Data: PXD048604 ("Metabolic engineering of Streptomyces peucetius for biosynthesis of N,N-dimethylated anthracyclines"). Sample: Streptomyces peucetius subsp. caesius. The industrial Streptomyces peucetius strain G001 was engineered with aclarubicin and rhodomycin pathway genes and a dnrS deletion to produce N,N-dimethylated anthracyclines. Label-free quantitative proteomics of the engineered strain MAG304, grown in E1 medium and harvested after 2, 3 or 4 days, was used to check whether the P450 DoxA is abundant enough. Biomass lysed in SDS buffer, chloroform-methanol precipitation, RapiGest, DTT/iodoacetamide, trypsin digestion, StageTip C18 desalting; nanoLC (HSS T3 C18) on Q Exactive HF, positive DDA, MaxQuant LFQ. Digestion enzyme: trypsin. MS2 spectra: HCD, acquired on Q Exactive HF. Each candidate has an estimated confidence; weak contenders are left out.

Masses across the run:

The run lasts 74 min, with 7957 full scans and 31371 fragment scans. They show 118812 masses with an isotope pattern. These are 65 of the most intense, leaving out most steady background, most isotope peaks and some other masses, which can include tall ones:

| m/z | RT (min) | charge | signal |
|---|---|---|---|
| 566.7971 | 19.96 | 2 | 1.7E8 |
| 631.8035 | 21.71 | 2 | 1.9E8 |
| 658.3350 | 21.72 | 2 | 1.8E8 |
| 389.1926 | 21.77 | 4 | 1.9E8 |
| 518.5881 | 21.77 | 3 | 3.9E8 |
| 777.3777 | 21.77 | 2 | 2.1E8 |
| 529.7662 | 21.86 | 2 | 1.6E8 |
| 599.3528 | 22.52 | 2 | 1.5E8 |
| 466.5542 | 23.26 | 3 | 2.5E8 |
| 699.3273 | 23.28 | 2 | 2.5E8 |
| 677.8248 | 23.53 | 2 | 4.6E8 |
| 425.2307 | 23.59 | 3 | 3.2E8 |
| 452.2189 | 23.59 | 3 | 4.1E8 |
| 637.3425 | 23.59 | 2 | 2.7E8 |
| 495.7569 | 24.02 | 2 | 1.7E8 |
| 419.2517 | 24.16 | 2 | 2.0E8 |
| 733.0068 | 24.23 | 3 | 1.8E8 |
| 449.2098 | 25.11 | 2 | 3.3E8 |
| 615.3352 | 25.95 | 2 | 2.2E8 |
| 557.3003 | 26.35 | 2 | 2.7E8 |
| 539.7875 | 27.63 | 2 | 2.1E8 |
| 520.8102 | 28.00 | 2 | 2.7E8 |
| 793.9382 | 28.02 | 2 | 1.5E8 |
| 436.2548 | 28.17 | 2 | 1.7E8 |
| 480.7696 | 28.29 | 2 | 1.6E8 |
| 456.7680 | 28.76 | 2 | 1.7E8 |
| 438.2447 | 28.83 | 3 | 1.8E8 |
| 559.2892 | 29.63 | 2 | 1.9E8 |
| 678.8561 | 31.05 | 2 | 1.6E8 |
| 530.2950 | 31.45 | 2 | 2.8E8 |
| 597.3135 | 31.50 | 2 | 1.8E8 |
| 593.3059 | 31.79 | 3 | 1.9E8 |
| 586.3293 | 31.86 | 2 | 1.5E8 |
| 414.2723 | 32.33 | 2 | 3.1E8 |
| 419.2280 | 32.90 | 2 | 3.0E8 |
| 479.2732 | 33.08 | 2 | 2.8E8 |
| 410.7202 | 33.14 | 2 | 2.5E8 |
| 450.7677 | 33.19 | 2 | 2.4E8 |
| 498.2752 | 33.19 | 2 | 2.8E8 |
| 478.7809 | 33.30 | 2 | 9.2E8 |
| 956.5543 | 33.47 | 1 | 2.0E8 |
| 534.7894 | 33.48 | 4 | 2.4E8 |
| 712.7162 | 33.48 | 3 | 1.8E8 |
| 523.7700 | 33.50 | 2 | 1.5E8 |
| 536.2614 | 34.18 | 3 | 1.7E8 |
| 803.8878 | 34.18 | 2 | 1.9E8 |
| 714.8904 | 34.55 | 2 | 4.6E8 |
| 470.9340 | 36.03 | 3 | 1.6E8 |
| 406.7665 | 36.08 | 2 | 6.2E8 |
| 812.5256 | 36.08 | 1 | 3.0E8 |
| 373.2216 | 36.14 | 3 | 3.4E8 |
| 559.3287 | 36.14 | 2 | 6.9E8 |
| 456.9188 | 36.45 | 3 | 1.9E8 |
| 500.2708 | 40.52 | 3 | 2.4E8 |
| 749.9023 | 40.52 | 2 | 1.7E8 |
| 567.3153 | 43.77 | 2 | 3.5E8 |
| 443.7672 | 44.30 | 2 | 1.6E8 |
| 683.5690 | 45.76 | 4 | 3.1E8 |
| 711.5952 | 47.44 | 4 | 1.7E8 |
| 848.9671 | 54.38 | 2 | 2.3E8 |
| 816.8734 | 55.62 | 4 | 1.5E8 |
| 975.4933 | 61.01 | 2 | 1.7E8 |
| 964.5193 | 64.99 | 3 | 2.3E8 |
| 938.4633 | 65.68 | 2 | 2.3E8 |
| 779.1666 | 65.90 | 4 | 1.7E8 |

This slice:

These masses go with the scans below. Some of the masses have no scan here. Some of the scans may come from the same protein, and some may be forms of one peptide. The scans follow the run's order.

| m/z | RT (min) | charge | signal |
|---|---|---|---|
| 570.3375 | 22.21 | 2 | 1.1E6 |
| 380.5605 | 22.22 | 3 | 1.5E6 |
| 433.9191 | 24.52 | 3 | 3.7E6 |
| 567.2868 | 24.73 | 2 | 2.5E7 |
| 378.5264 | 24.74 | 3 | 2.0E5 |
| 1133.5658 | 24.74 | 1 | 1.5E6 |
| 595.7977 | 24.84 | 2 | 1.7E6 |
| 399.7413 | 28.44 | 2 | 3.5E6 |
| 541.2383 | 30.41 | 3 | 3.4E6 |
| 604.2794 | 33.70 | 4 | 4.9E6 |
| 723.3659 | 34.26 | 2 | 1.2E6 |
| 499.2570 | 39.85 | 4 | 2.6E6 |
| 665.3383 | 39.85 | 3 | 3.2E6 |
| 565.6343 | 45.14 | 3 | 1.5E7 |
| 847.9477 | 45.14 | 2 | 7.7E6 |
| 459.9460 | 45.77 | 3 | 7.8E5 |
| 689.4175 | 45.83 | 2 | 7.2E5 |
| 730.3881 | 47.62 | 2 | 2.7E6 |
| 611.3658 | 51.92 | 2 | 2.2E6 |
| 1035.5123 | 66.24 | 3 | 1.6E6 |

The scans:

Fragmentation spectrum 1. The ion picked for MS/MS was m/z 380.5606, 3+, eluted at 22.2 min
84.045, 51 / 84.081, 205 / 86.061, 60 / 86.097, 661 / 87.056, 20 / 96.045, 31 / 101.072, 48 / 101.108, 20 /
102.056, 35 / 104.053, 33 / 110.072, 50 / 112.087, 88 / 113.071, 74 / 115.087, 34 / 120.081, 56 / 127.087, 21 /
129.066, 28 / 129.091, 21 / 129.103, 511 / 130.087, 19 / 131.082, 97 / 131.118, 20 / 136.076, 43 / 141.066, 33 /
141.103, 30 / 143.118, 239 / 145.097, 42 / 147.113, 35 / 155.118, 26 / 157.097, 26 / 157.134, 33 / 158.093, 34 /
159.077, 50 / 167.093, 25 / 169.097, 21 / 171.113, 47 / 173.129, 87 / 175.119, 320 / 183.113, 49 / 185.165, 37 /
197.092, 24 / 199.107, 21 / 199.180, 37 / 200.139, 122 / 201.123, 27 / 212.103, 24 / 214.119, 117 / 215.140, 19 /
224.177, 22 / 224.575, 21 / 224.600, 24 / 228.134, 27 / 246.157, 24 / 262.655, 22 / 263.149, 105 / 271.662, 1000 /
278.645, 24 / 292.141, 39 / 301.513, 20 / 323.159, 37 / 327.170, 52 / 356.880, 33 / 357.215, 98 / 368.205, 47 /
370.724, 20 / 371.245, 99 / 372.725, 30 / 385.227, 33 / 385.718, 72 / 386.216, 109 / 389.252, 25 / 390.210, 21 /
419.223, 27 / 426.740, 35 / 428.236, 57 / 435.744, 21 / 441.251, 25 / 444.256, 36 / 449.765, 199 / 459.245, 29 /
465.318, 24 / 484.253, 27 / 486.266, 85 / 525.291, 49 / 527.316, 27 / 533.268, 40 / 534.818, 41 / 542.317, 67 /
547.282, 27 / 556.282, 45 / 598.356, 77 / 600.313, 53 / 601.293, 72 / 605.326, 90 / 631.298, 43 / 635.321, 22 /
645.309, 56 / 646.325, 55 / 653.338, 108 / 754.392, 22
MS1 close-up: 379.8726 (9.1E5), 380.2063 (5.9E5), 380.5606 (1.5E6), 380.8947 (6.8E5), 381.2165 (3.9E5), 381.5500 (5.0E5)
Call: AGIKLDPNRR, probability 99%
Annotated peaks: 271.66 (y4++) | 86.10 (L/I immonium) | 175.12 (y1) | 84.08 (K-NH3 immonium) | 449.77 (y7++) | 263.15 (y4-NH3++) | 357.22 (KLD internal) | 112.09 (R-NH3 immonium) | 598.36 (b6) | 385.72 (y6++) | 542.32 (y4) | 428.24 (y3-NH3) | 525.29 (y4-NH3) | 101.07 (a2) | 368.21 (PNR internal) | 534.82 (y9++) | 158.09 (y1-NH3) | 356.88 (y9+++) | 129.07 (b2) | 441.25 (y7-NH3++) | 465.32 (b5-H2O) | 101.11 (K immonium) | 87.06 (N immonium)

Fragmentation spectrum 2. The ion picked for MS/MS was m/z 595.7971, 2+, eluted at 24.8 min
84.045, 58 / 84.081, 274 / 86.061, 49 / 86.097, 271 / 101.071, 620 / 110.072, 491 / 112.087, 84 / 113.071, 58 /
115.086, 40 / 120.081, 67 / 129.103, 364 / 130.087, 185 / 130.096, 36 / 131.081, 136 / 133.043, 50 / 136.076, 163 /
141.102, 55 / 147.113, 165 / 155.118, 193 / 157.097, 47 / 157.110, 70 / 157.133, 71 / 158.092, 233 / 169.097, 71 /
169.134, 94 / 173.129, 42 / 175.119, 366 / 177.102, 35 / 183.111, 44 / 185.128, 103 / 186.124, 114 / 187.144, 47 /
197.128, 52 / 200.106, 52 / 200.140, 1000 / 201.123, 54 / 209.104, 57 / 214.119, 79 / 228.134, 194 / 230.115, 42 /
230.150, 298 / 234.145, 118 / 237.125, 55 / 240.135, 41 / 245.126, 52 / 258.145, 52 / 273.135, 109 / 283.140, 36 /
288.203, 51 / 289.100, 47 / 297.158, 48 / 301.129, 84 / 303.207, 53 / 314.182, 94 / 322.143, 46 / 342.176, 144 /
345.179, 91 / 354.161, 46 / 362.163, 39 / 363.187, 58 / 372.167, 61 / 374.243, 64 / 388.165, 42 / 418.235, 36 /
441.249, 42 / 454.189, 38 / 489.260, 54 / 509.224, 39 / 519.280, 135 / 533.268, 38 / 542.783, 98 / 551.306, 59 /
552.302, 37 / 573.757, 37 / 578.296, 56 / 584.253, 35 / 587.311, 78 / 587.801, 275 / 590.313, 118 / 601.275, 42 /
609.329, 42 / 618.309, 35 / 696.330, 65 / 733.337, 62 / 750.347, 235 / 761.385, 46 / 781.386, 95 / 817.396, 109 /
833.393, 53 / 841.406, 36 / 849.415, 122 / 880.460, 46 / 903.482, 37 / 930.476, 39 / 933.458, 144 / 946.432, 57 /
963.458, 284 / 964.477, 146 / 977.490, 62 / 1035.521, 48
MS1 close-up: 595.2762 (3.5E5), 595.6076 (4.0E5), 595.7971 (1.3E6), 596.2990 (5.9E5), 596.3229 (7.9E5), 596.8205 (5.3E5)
Call: [Carbamidomethyl]-AVNVC[Carbamidomethyl]AGVESK, probability 70%; or other, probability 30%
Annotated peaks: 200.14 (a2) | 101.07 (a1) | 129.10 (y1-H2O) | 963.46 (y9) | 84.08 (K-NH3 immonium) | 750.35 (y7) | 228.13 (b2) | 130.09 (y1-NH3) | 147.11 (y1) | 342.18 (b3) | 519.28 (y5) | 849.42 (y8) | 234.15 (y2) | 590.31 (y6) | 314.18 (a3) | 345.18 (y3-H2O) | 84.05 (E-H2O immonium) | 363.19 (y3) | 946.43 (y9-NH3) | 133.04 (C(cam) immonium) | 601.28 (b5) | 441.25 (b4) | 388.17 (VC[Carbamidomethyl]AG internal) | 584.25 (b5-NH3)

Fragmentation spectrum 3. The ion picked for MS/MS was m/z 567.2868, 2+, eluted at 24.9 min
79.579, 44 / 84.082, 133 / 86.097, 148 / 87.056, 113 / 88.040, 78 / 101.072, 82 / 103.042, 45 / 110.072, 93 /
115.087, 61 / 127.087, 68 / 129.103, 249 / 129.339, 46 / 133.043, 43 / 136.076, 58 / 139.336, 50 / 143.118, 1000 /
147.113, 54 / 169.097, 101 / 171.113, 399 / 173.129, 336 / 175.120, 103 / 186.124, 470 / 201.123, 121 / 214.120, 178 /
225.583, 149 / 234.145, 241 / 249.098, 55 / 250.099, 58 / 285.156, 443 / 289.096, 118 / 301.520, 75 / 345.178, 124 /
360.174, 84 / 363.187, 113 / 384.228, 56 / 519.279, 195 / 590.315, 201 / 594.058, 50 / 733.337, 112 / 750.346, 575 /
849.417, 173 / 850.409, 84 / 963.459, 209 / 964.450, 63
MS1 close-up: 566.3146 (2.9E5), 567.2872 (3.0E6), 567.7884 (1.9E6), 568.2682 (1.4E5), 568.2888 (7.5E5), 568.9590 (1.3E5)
Call: AVNVC[Carbamidomethyl]AGVESK, probability 99%
Annotated peaks: 143.12 (a2) | 750.35 (y7) | 186.12 (VN-CO internal) | 285.16 (b3) | 171.11 (b2) | 129.10 (y1-H2O) | 234.15 (y2) | 963.46 (y9) | 590.32 (y6) | 519.28 (y5) | 214.12 (VN internal) | 849.42 (y8) | 84.08 (K-NH3 immonium) | 345.18 (y3-H2O) | 289.10 (C[Carbamidomethyl]AG internal) | 363.19 (y3) | 87.06 (N immonium) | 384.23 (b4) | 147.11 (y1) | 133.04 (C(cam) immonium)

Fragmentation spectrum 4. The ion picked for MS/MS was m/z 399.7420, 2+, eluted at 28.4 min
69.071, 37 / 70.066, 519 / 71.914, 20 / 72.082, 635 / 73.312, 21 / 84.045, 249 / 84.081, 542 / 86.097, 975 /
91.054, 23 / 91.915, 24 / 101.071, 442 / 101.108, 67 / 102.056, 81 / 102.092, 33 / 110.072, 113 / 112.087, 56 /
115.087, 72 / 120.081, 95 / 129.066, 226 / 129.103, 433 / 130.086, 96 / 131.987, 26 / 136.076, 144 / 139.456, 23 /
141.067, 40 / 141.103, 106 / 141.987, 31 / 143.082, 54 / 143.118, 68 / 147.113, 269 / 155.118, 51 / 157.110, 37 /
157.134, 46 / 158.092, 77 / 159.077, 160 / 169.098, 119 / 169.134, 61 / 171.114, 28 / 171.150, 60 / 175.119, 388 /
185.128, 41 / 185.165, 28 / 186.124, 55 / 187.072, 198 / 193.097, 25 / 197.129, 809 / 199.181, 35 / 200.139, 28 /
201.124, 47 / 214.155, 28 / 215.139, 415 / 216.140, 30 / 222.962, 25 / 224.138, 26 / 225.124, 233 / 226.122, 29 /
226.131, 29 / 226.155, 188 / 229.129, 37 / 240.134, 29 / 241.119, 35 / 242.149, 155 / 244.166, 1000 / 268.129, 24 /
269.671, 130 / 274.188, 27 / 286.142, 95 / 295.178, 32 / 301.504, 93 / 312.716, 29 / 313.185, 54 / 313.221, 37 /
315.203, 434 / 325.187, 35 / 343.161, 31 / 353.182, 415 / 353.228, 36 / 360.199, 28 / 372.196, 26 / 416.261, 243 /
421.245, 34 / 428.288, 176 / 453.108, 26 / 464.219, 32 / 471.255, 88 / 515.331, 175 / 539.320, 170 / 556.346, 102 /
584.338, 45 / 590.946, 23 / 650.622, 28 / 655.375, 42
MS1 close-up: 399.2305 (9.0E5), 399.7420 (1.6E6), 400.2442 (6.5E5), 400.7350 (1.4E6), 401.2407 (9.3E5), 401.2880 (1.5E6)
Call: EIQLAPK, probability 98%
Annotated peaks: 244.17 (y2) | 86.10 (L/I immonium) | 84.08 (K-NH3 immonium) | 70.07 (P immonium) | 101.07 (Q immonium) | 315.20 (y3) | 129.10 (y1-H2O) | 353.18 (b3-H2O) | 215.14 (a2) | 147.11 (y1) | 84.05 (E-H2O immonium) | 225.12 (b2-H2O) | 226.16 (y2-H2O) | 428.29 (y4) | 539.32 (y5-NH3) | 556.35 (y5) | 130.09 (y1-NH3) | 102.06 (a1) | 101.11 (K immonium) | 313.19 (QLA internal)

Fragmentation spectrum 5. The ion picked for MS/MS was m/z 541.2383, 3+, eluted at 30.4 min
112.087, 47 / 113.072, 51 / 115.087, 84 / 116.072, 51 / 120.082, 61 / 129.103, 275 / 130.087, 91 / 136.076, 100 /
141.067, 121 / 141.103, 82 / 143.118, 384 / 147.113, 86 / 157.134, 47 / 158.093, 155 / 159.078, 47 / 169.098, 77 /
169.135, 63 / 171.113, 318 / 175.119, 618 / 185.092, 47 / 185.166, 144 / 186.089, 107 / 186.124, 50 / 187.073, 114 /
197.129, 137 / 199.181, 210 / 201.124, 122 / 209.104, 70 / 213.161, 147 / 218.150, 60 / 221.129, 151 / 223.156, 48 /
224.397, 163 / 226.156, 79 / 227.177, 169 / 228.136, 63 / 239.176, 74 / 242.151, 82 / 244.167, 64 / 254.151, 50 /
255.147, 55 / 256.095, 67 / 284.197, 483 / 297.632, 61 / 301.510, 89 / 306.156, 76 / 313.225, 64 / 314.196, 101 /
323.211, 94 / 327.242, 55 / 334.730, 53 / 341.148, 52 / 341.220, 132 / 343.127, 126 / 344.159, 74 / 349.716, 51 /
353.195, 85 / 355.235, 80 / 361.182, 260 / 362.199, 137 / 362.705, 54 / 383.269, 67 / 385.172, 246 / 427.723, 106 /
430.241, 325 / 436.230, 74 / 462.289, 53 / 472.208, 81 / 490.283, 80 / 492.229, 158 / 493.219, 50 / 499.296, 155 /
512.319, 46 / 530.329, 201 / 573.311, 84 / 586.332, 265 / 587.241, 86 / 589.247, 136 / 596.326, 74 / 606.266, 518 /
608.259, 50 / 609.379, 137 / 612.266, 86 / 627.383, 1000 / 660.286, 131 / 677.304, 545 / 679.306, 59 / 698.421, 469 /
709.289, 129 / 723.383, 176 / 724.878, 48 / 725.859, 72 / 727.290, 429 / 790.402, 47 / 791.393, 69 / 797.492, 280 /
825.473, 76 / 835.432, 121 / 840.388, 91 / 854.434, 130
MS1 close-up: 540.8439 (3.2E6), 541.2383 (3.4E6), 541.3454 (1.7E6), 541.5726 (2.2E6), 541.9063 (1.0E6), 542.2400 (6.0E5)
Call: no reliable match
Some peaks fit a peptide that may have been co-isolated: GLIVAPPKTGK/2 at m/z 540.84, with 147.11 (y1) | 171.11 (b2) | 284.20 (b3) | 530.33 (y5) | 627.38 (y6) | 698.42 (y7) | 797.49 (y8)

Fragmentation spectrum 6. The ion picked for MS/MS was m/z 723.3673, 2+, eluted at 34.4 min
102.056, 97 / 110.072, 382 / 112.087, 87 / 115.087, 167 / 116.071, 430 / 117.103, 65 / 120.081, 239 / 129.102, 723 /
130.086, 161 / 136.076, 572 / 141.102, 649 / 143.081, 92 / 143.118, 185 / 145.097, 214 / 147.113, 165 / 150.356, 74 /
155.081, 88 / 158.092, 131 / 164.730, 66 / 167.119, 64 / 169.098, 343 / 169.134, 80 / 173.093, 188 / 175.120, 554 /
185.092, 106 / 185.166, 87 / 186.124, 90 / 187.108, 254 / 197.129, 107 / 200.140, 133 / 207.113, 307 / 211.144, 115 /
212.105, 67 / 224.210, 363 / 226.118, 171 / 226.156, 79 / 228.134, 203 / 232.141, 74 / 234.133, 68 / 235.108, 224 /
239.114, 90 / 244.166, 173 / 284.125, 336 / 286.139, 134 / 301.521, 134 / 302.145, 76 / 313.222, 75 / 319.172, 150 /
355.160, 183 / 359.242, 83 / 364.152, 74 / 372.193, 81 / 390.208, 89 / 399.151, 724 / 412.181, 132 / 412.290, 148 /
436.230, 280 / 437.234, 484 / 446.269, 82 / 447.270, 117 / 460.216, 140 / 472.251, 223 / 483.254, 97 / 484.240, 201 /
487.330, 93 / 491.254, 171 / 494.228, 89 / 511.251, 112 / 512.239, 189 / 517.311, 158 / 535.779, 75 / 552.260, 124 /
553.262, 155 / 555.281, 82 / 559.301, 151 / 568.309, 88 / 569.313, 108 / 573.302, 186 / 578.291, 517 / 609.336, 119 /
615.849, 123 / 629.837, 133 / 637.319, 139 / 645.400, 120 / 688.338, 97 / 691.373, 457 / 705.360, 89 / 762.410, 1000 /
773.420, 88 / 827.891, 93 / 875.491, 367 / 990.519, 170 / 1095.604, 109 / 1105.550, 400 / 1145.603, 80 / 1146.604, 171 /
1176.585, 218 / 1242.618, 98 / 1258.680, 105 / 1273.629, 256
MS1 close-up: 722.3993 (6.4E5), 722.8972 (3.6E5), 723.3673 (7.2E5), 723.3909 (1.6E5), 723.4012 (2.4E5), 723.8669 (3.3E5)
Call: TAPADDIALSTASGR, probability 99%
Annotated peaks: 762.41 (y8) | 399.15 (PADD internal) | 175.12 (y1) | 578.29 (y6) | 691.37 (y7) | 1105.55 (y11) | 875.49 (y9) | 284.13 (PAD internal) | 1273.63 (y13) | 1176.59 (y12) | 145.10 (a2) | 173.09 (b2) | 355.16 (APAD internal) | 491.25 (y5) | 990.52 (y10) | 319.17 (y3) | 637.32 (y13++) | 158.09 (y1-NH3) | 390.21 (y4) | 155.08 (b2-H2O) | 112.09 (R-NH3 immonium) | 372.19 (y4-H2O) | 302.15 (y3-NH3) | 232.14 (y2)

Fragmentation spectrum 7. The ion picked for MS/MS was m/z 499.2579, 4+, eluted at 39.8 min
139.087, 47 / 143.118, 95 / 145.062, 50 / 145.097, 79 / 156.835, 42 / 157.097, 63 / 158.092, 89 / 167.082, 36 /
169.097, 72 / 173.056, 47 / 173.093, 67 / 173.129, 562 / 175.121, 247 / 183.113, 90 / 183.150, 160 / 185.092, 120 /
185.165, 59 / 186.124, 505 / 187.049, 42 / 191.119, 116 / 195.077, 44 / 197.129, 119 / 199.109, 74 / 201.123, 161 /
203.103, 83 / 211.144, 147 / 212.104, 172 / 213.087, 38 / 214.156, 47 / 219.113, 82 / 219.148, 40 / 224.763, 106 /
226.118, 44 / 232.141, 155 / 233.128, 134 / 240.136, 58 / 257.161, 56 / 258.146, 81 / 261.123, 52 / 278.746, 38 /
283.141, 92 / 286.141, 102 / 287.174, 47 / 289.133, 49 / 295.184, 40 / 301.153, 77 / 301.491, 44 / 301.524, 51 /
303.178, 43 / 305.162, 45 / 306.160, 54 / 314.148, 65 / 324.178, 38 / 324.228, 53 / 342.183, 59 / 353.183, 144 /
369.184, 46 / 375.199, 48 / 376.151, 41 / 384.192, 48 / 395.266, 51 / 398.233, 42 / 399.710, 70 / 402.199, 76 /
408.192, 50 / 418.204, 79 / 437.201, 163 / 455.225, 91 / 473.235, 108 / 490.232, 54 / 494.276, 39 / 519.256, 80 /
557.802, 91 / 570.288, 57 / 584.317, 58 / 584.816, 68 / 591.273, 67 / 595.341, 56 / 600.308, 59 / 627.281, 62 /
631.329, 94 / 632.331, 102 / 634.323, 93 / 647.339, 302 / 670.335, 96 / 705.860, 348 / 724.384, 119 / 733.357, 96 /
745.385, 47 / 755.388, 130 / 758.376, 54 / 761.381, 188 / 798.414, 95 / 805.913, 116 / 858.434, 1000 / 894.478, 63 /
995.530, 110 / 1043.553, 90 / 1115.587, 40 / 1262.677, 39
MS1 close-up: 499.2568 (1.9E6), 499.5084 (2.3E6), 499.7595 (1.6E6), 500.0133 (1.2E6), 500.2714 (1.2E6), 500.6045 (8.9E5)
Call: ATGKDPYFAGKPNPLMMR, probability 99%
Annotated peaks: 858.43 (y7) | 647.34 (y5) | 175.12 (y1) | 761.38 (y6) | 212.10 (b3-H2O) | 437.20 (y3) | 473.24 (b5) | 733.36 (b7) | 631.33 (y11++) | 557.80 (y10++) | 455.23 (b5-H2O) | 1043.55 (y9) | 158.09 (y1-NH3) | 145.10 (a2) | 301.15 (GKD internal) | 402.20 (TGKD internal) | 173.09 (b2) | 342.18 (PLM internal) | 570.29 (b6) | 257.16 (AGK internal) | 306.16 (y2) | 408.19 (PYF internal) | 289.13 (y2-NH3) | 287.17 (TGK internal) | 376.15 (DPY internal)

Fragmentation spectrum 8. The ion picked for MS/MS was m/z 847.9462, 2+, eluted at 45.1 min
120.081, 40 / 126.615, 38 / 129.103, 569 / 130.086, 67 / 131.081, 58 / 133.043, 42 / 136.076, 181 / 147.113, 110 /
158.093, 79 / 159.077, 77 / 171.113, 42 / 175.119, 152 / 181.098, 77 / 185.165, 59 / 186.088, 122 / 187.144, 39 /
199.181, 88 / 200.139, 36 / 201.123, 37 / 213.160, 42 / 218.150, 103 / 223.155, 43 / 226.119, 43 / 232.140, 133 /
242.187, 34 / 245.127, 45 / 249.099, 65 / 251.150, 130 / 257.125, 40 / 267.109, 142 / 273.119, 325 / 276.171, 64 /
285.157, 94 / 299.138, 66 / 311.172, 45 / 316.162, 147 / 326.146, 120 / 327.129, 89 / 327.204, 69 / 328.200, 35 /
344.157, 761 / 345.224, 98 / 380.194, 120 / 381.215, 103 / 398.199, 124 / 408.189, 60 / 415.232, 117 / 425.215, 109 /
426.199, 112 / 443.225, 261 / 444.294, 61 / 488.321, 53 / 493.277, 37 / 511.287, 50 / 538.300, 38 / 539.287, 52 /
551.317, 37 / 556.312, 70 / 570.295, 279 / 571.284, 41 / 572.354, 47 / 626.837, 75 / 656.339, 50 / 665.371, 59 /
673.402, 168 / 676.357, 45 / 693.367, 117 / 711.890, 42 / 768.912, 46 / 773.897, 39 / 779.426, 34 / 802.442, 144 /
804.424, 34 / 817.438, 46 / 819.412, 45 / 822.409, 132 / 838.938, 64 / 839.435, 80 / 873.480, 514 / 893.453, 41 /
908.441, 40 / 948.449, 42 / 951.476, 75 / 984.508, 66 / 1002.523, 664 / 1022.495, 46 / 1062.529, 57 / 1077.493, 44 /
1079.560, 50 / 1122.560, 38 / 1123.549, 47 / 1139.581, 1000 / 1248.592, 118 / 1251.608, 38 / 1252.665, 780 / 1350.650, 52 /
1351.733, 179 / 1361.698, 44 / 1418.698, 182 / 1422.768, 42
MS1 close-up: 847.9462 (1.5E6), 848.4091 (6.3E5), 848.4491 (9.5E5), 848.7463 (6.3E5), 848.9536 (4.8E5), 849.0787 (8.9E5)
Call: SANAVLHEAETQVLGR, probability 99%
Annotated peaks: 1139.58 (y10) | 1252.67 (y11) | 344.16 (b4) | 1002.52 (y9) | 873.48 (y8) | 273.12 (b3) | 570.30 (y10++) | 443.23 (b5) | 1351.73 (y12) | 673.40 (y6) | 175.12 (y1) | 316.16 (a4) | 802.44 (y7) | 267.11 (HE internal) | 232.14 (y2) | 822.41 (b8) | 251.15 (LH internal) | 186.09 (AN internal) | 326.15 (b4-H2O) | 380.19 (LHE internal) | 693.37 (b7) | 415.23 (a5) | 426.20 (b5-NH3) | 425.22 (b5-H2O) | 345.22 (y3) | 285.16 (NAV internal) | 327.13 (b4-NH3) | 839.44 (precursor-NH3++) | 158.09 (y1-NH3) | 159.08 (b2) | 626.84 (y11++) | 556.31 (b6) | 984.51 (y9-H2O) | 249.10 (HE-H2O internal) | 838.94 (precursor-H2O++) | 444.29 (y4) | 665.37 (a7) | 185.17 (VL-CO internal) | 131.08 (a2) | 539.29 (b6-NH3) | 1350.65 (b13) | 572.35 (y5) | 1123.55 (b11) | 768.91 (y14++) | 1022.50 (b10) | 245.13 (a3) | 223.16 (LH-CO internal) | 213.16 (VL internal) | 171.11 (AV internal) | 711.89 (y13++) | 1422.77 (y13) | 893.45 (b9) | 257.13 (ANA internal) | 538.30 (b6-H2O) | 1251.61 (b12) | 1122.56 (y10-NH3) | 328.20 (y3-NH3) | 804.42 (y15++)

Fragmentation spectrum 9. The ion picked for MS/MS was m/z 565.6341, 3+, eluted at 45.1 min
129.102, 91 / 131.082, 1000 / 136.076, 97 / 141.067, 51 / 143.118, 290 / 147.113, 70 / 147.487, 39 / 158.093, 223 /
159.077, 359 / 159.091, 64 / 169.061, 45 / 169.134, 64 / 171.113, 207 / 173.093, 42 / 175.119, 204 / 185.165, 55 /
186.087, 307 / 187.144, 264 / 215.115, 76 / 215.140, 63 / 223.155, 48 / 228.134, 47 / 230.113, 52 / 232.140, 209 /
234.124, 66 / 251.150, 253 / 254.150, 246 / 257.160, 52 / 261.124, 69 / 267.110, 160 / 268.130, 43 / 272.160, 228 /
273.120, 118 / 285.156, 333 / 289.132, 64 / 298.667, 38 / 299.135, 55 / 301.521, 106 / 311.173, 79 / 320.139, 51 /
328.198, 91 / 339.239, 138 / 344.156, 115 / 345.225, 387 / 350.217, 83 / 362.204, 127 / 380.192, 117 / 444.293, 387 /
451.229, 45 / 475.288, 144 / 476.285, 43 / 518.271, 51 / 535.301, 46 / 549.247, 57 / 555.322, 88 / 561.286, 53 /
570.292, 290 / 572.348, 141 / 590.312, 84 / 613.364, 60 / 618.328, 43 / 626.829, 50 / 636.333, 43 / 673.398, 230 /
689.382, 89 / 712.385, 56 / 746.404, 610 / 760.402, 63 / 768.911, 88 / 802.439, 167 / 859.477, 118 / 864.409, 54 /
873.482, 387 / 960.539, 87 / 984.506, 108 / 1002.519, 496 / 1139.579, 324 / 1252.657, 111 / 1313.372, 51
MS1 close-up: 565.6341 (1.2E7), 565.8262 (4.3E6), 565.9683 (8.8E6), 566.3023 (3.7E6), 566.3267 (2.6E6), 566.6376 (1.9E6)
Same neutral mass as scan 8, at another charge and at about the same time. Recurring here: scan 8's y7, y8, y9, y10, y10++, y11, y11++ and y14++.
Call: SANAVLHEAETQVLGR, probability 99%
Annotated peaks: 131.08 (a2) | 1002.52 (y9) | 345.23 (y3) | 873.48 (y8) | 444.29 (y4) | 159.08 (b2) | 285.16 (NAV internal) | 1139.58 (y10) | 186.09 (AN internal) | 143.12 (AV-CO internal) | 570.29 (y10++) | 251.15 (LH internal) | 673.40 (y6) | 158.09 (y1-NH3) | 232.14 (y2) | 171.11 (AV internal) | 175.12 (y1) | 802.44 (y7) | 267.11 (HE internal) | 572.35 (y5) | 273.12 (b3) | 380.19 (LHE internal) | 344.16 (b4) | 1252.66 (y11) | 984.51 (y9-H2O) | 328.20 (y3-NH3) | 768.91 (y14++) | 555.32 (y5-NH3) | 350.22 (VLH internal) | 215.12 (y2-NH3) | 760.40 (y14-NH3++) | 561.29 (y10-H2O++) | 230.11 (TQ internal) | 141.07 (b2-H2O) | 626.83 (y11++) | 223.16 (LH-CO internal) | 228.13 (QV internal) | 451.23 (LHEA internal) | 618.33 (y11-NH3++)

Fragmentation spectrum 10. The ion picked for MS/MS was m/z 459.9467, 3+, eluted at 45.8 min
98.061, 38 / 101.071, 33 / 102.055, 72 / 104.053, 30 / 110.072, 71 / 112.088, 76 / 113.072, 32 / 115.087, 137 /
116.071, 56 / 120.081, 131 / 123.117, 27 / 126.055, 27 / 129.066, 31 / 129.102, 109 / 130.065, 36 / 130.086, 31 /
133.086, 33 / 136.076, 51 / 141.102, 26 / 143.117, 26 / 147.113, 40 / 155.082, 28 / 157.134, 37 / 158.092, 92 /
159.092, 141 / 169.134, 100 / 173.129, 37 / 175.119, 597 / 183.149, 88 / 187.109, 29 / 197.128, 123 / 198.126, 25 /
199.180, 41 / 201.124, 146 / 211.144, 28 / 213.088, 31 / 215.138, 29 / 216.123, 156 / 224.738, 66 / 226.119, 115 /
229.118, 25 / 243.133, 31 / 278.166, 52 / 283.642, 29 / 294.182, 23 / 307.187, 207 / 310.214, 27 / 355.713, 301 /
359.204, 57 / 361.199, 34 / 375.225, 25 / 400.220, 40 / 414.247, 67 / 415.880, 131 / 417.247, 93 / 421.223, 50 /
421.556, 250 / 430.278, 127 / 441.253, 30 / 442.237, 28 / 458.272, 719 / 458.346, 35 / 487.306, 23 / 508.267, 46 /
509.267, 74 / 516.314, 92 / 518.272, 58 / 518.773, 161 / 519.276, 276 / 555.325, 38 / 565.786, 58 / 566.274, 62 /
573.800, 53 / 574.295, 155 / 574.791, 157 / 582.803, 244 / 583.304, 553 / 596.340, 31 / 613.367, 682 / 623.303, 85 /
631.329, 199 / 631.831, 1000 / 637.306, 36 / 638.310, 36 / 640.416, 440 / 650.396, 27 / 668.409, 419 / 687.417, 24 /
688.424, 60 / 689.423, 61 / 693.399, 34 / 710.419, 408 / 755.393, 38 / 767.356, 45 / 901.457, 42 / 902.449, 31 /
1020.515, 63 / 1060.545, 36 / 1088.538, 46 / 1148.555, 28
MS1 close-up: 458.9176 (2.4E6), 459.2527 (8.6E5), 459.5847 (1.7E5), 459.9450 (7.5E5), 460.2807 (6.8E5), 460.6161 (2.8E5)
Call: RTTVPLPPVLER, probability 99%
Annotated peaks: 458.27 (b4) | 613.37 (y5) | 175.12 (y1) | 640.42 (a6) | 668.41 (b6) | 710.42 (y6) | 355.71 (y6++) | 307.19 (y5++) | 430.28 (a4) | 417.25 (y3) | 158.09 (y1-NH3) | 516.31 (y4) | 112.09 (R-NH3 immonium) | 102.06 (E immonium) | 359.20 (b3) | 278.17 (b5++) | 400.22 (y3-NH3) | 555.33 (b5) | 693.40 (y6-NH3) | 596.34 (y5-NH3) | 310.21 (VPL internal) | 650.40 (b6-H2O) | 294.18 (PPV internal)

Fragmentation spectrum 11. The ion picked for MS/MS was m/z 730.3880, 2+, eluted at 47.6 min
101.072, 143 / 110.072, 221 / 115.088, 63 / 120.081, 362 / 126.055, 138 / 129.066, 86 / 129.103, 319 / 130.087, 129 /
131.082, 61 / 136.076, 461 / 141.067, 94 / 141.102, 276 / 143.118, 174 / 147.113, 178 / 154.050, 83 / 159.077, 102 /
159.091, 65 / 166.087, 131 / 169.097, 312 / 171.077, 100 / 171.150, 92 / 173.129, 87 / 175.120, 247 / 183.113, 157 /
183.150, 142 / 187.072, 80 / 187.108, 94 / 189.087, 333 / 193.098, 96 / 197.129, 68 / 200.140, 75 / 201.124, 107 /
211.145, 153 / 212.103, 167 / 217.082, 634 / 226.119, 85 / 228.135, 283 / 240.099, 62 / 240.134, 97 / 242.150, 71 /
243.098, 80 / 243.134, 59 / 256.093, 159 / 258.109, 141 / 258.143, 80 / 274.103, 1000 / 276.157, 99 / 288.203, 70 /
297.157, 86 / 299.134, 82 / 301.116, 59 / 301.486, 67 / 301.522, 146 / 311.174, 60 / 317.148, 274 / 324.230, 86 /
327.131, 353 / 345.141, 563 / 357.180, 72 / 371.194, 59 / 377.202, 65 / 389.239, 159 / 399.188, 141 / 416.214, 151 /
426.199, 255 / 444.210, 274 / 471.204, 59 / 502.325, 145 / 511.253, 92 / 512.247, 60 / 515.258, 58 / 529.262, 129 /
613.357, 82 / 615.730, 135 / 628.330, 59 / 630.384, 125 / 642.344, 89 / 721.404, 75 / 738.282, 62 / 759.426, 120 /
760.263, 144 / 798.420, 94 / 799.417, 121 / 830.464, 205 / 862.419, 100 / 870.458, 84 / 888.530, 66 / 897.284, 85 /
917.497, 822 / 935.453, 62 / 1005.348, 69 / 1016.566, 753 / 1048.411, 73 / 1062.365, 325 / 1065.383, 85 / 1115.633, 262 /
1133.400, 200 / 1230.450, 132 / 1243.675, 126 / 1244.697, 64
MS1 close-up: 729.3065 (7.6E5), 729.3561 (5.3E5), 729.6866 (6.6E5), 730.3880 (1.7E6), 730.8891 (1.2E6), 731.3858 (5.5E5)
Call: SEGAVVSAEQLLEK, probability 99%
Annotated peaks: 274.10 (b3) | 917.50 (y8) | 1016.57 (y9) | 217.08 (b2) | 345.14 (b4) | 327.13 (b4-H2O) | 189.09 (a2) | 129.10 (y1-H2O) | 169.10 (VS-H2O internal) | 228.14 (GAV internal) | 317.15 (a4) | 444.21 (b5) | 1115.63 (y10) | 426.20 (b5-H2O) | 830.46 (y7) | 147.11 (y1) | 389.24 (y3) | 256.09 (b3-H2O) | 416.21 (a5) | 502.33 (y4) | 101.07 (Q immonium) | 258.11 (EQ internal) | 130.09 (y1-NH3) | 630.38 (y5) | 759.43 (y6) | 159.08 (SA internal) | 276.16 (y2) | 187.11 (VS internal) | 141.07 (SA-H2O internal) | 129.07 (GA internal) | 613.36 (y5-NH3) | 187.07 (EG internal) | 258.14 (y2-H2O) | 357.18 (EGAV internal) | 242.15 (QL internal) | 240.10 (EQ-H2O internal) | 131.08 (SA-CO internal) | 371.19 (EQL internal) | 243.13 (LE internal)

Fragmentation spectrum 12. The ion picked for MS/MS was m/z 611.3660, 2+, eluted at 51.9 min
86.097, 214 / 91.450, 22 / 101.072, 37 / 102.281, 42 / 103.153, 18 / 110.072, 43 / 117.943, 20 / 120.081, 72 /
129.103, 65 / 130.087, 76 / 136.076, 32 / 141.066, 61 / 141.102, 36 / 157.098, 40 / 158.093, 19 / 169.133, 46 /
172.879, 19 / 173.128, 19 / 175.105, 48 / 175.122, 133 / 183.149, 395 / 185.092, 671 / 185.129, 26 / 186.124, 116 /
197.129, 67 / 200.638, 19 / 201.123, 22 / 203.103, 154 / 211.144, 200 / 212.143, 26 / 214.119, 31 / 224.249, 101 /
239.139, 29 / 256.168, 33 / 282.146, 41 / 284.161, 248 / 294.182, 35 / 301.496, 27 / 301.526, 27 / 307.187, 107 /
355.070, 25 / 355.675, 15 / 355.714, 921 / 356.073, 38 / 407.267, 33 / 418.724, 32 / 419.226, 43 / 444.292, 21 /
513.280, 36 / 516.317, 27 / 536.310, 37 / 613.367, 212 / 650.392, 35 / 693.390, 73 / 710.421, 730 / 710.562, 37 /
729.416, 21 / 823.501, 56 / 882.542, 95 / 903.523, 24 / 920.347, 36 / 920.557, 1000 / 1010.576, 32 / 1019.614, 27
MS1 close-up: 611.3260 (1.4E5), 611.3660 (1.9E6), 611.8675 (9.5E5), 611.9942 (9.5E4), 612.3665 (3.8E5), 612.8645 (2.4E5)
Relative to scan 10, the neutral mass is about 156.10 Da lighter. Recurring here: that scan's y1, y4, y5, y5++, y6 and y6++. Shifted by that mass: scan 10's b3 to 203.10 (b2 here).
Call: TTVPLPPVLER, probability 99%
Annotated peaks: 920.56 (y8) | 355.71 (y6++) | 710.42 (y6) | 185.09 (b2-H2O) | 183.15 (PL-CO internal) | 284.16 (b3-H2O) | 86.10 (L/I immonium) | 613.37 (y5) | 211.14 (PL internal) | 203.10 (b2) | 175.12 (y1) | 307.19 (y5++) | 693.39 (y6-NH3) | 197.13 (VP internal) | 823.50 (y7) | 175.11 (a2) | 169.13 (VP-CO internal) | 536.31 (PPVLE internal) | 294.18 (PPV internal) | 407.27 (VPLP internal) | 516.32 (y4) | 903.52 (y8-NH3) | 201.12 (TV internal) | 158.09 (y1-NH3) | 173.13 (TV-CO internal)

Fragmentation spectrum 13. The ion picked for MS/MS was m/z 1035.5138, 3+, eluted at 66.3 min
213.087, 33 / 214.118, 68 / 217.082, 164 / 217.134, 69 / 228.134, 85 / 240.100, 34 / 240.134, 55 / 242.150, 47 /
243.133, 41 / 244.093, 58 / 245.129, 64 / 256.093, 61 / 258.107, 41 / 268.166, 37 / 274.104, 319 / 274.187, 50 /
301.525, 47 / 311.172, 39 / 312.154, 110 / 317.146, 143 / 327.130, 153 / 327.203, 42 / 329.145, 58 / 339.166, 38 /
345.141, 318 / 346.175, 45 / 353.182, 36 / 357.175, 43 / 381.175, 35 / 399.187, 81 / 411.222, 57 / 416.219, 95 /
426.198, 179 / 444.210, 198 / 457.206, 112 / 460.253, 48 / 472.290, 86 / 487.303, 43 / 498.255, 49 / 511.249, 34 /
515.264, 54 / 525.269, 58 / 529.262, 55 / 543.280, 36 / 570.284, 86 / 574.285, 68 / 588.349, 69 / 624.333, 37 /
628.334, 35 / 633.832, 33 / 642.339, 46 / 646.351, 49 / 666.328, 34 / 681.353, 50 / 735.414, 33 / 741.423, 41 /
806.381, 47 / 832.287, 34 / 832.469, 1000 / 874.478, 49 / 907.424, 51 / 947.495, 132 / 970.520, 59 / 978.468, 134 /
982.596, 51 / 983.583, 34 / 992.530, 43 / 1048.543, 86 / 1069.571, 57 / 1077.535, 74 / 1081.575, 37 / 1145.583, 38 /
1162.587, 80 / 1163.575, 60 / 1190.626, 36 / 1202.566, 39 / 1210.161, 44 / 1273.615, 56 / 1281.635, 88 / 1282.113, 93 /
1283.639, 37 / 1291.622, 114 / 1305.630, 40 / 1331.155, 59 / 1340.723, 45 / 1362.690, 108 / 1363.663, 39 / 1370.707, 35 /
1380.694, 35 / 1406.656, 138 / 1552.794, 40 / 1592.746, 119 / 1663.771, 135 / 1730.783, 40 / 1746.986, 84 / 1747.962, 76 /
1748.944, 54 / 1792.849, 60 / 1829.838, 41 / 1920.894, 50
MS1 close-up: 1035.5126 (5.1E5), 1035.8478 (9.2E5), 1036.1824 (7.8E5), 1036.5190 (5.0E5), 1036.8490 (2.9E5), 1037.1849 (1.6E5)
Against scan 11, this peptide measures about 1644.76 Da heavier. The peaks in common include scan 11's b2, b3, b4 and b5. Moved by the same mass: that scan's y2 to 1920.89 (y16 here).
Call: SEGAVVSAEQLLEKAWDENTDPFTNVVR, probability 99%
Annotated peaks: 832.47 (y7) | 274.10 (b3) | 345.14 (b4) | 444.21 (b5) | 426.20 (b5-H2O) | 217.08 (b2) | 327.13 (b4-H2O) | 317.15 (a4) | 1406.66 (y12) | 1663.77 (y14) | 947.50 (y8) | 1592.75 (y13) | 1291.62 (y11) | 1281.64 (y22++) | 1048.54 (y9) | 228.13 (GAV internal) | 1162.59 (y10) | 588.35 (y5) | 217.13 (PF-CO internal) | 214.12 (NV internal) | 245.13 (PF internal) | 256.09 (b3-H2O) | 1331.16 (y23++) | 525.27 (b6-H2O) | 329.15 (AEQ internal) | 244.09 (EN internal) | 1273.62 (y11-H2O) | 515.26 (EKAW internal) | 1920.89 (y16) | 274.19 (y2) | 242.15 (QL internal) | 346.18 (PFT internal) | 357.18 (EGAV internal) | 487.30 (y4) | 327.20 (GAVV internal) | 243.13 (LE internal) | 258.11 (EQ internal) | 543.28 (b6) | 1380.69 (y24++) | 240.10 (EQ-H2O internal) | 735.41 (y6) | 213.09 (DP internal)

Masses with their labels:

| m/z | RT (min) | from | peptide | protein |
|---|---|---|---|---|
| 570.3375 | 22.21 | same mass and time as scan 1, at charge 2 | AGIKLDPNRR | Response regulator transcription factor (A0ABY6IFG8) |
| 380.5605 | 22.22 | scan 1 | AGIKLDPNRR | Response regulator transcription factor (A0ABY6IFG8) |
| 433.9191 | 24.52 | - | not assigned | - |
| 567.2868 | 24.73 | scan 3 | AVNVC[Carbamidomethyl]AGVESK | - |
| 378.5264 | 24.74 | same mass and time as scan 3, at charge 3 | AVNVC[Carbamidomethyl]AGVESK | - |
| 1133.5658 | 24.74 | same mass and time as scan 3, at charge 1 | AVNVC[Carbamidomethyl]AGVESK | - |
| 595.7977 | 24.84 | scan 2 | [Carbamidomethyl]-AVNVC[Carbamidomethyl]AGVESK (uncertain) | - |
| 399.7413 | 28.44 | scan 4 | EIQLAPK | Response regulator transcription factor (A0ABY6IFG8) |
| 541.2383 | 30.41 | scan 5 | not assigned | - |
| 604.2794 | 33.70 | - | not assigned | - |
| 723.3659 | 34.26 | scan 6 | TAPADDIALSTASGR | - |
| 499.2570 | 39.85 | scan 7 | ATGKDPYFAGKPNPLMMR | - |
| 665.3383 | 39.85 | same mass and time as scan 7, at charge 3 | ATGKDPYFAGKPNPLMMR | - |
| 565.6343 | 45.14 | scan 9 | SANAVLHEAETQVLGR | - |
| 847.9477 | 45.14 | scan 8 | SANAVLHEAETQVLGR | - |
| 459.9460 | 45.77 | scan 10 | RTTVPLPPVLER | Response regulator transcription factor (A0ABY6IFG8) |
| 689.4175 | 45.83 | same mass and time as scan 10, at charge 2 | RTTVPLPPVLER | Response regulator transcription factor (A0ABY6IFG8) |
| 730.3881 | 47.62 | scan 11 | SEGAVVSAEQLLEK | Response regulator transcription factor (A0ABY6IFG8) |
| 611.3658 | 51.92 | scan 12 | TTVPLPPVLER | Response regulator transcription factor (A0ABY6IFG8) |
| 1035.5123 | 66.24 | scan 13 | SEGAVVSAEQLLEKAWDENTDPFTNVVR | Response regulator transcription factor (A0ABY6IFG8) |

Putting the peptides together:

- Scans 1, 4, 10, 11, 12 and 13: 6 peptides of Response regulator transcription factor (OGH68_27980, A0ABY6IFG8). These scans cover residues 118-139, 147-153 and 164-191 of its 217 residues.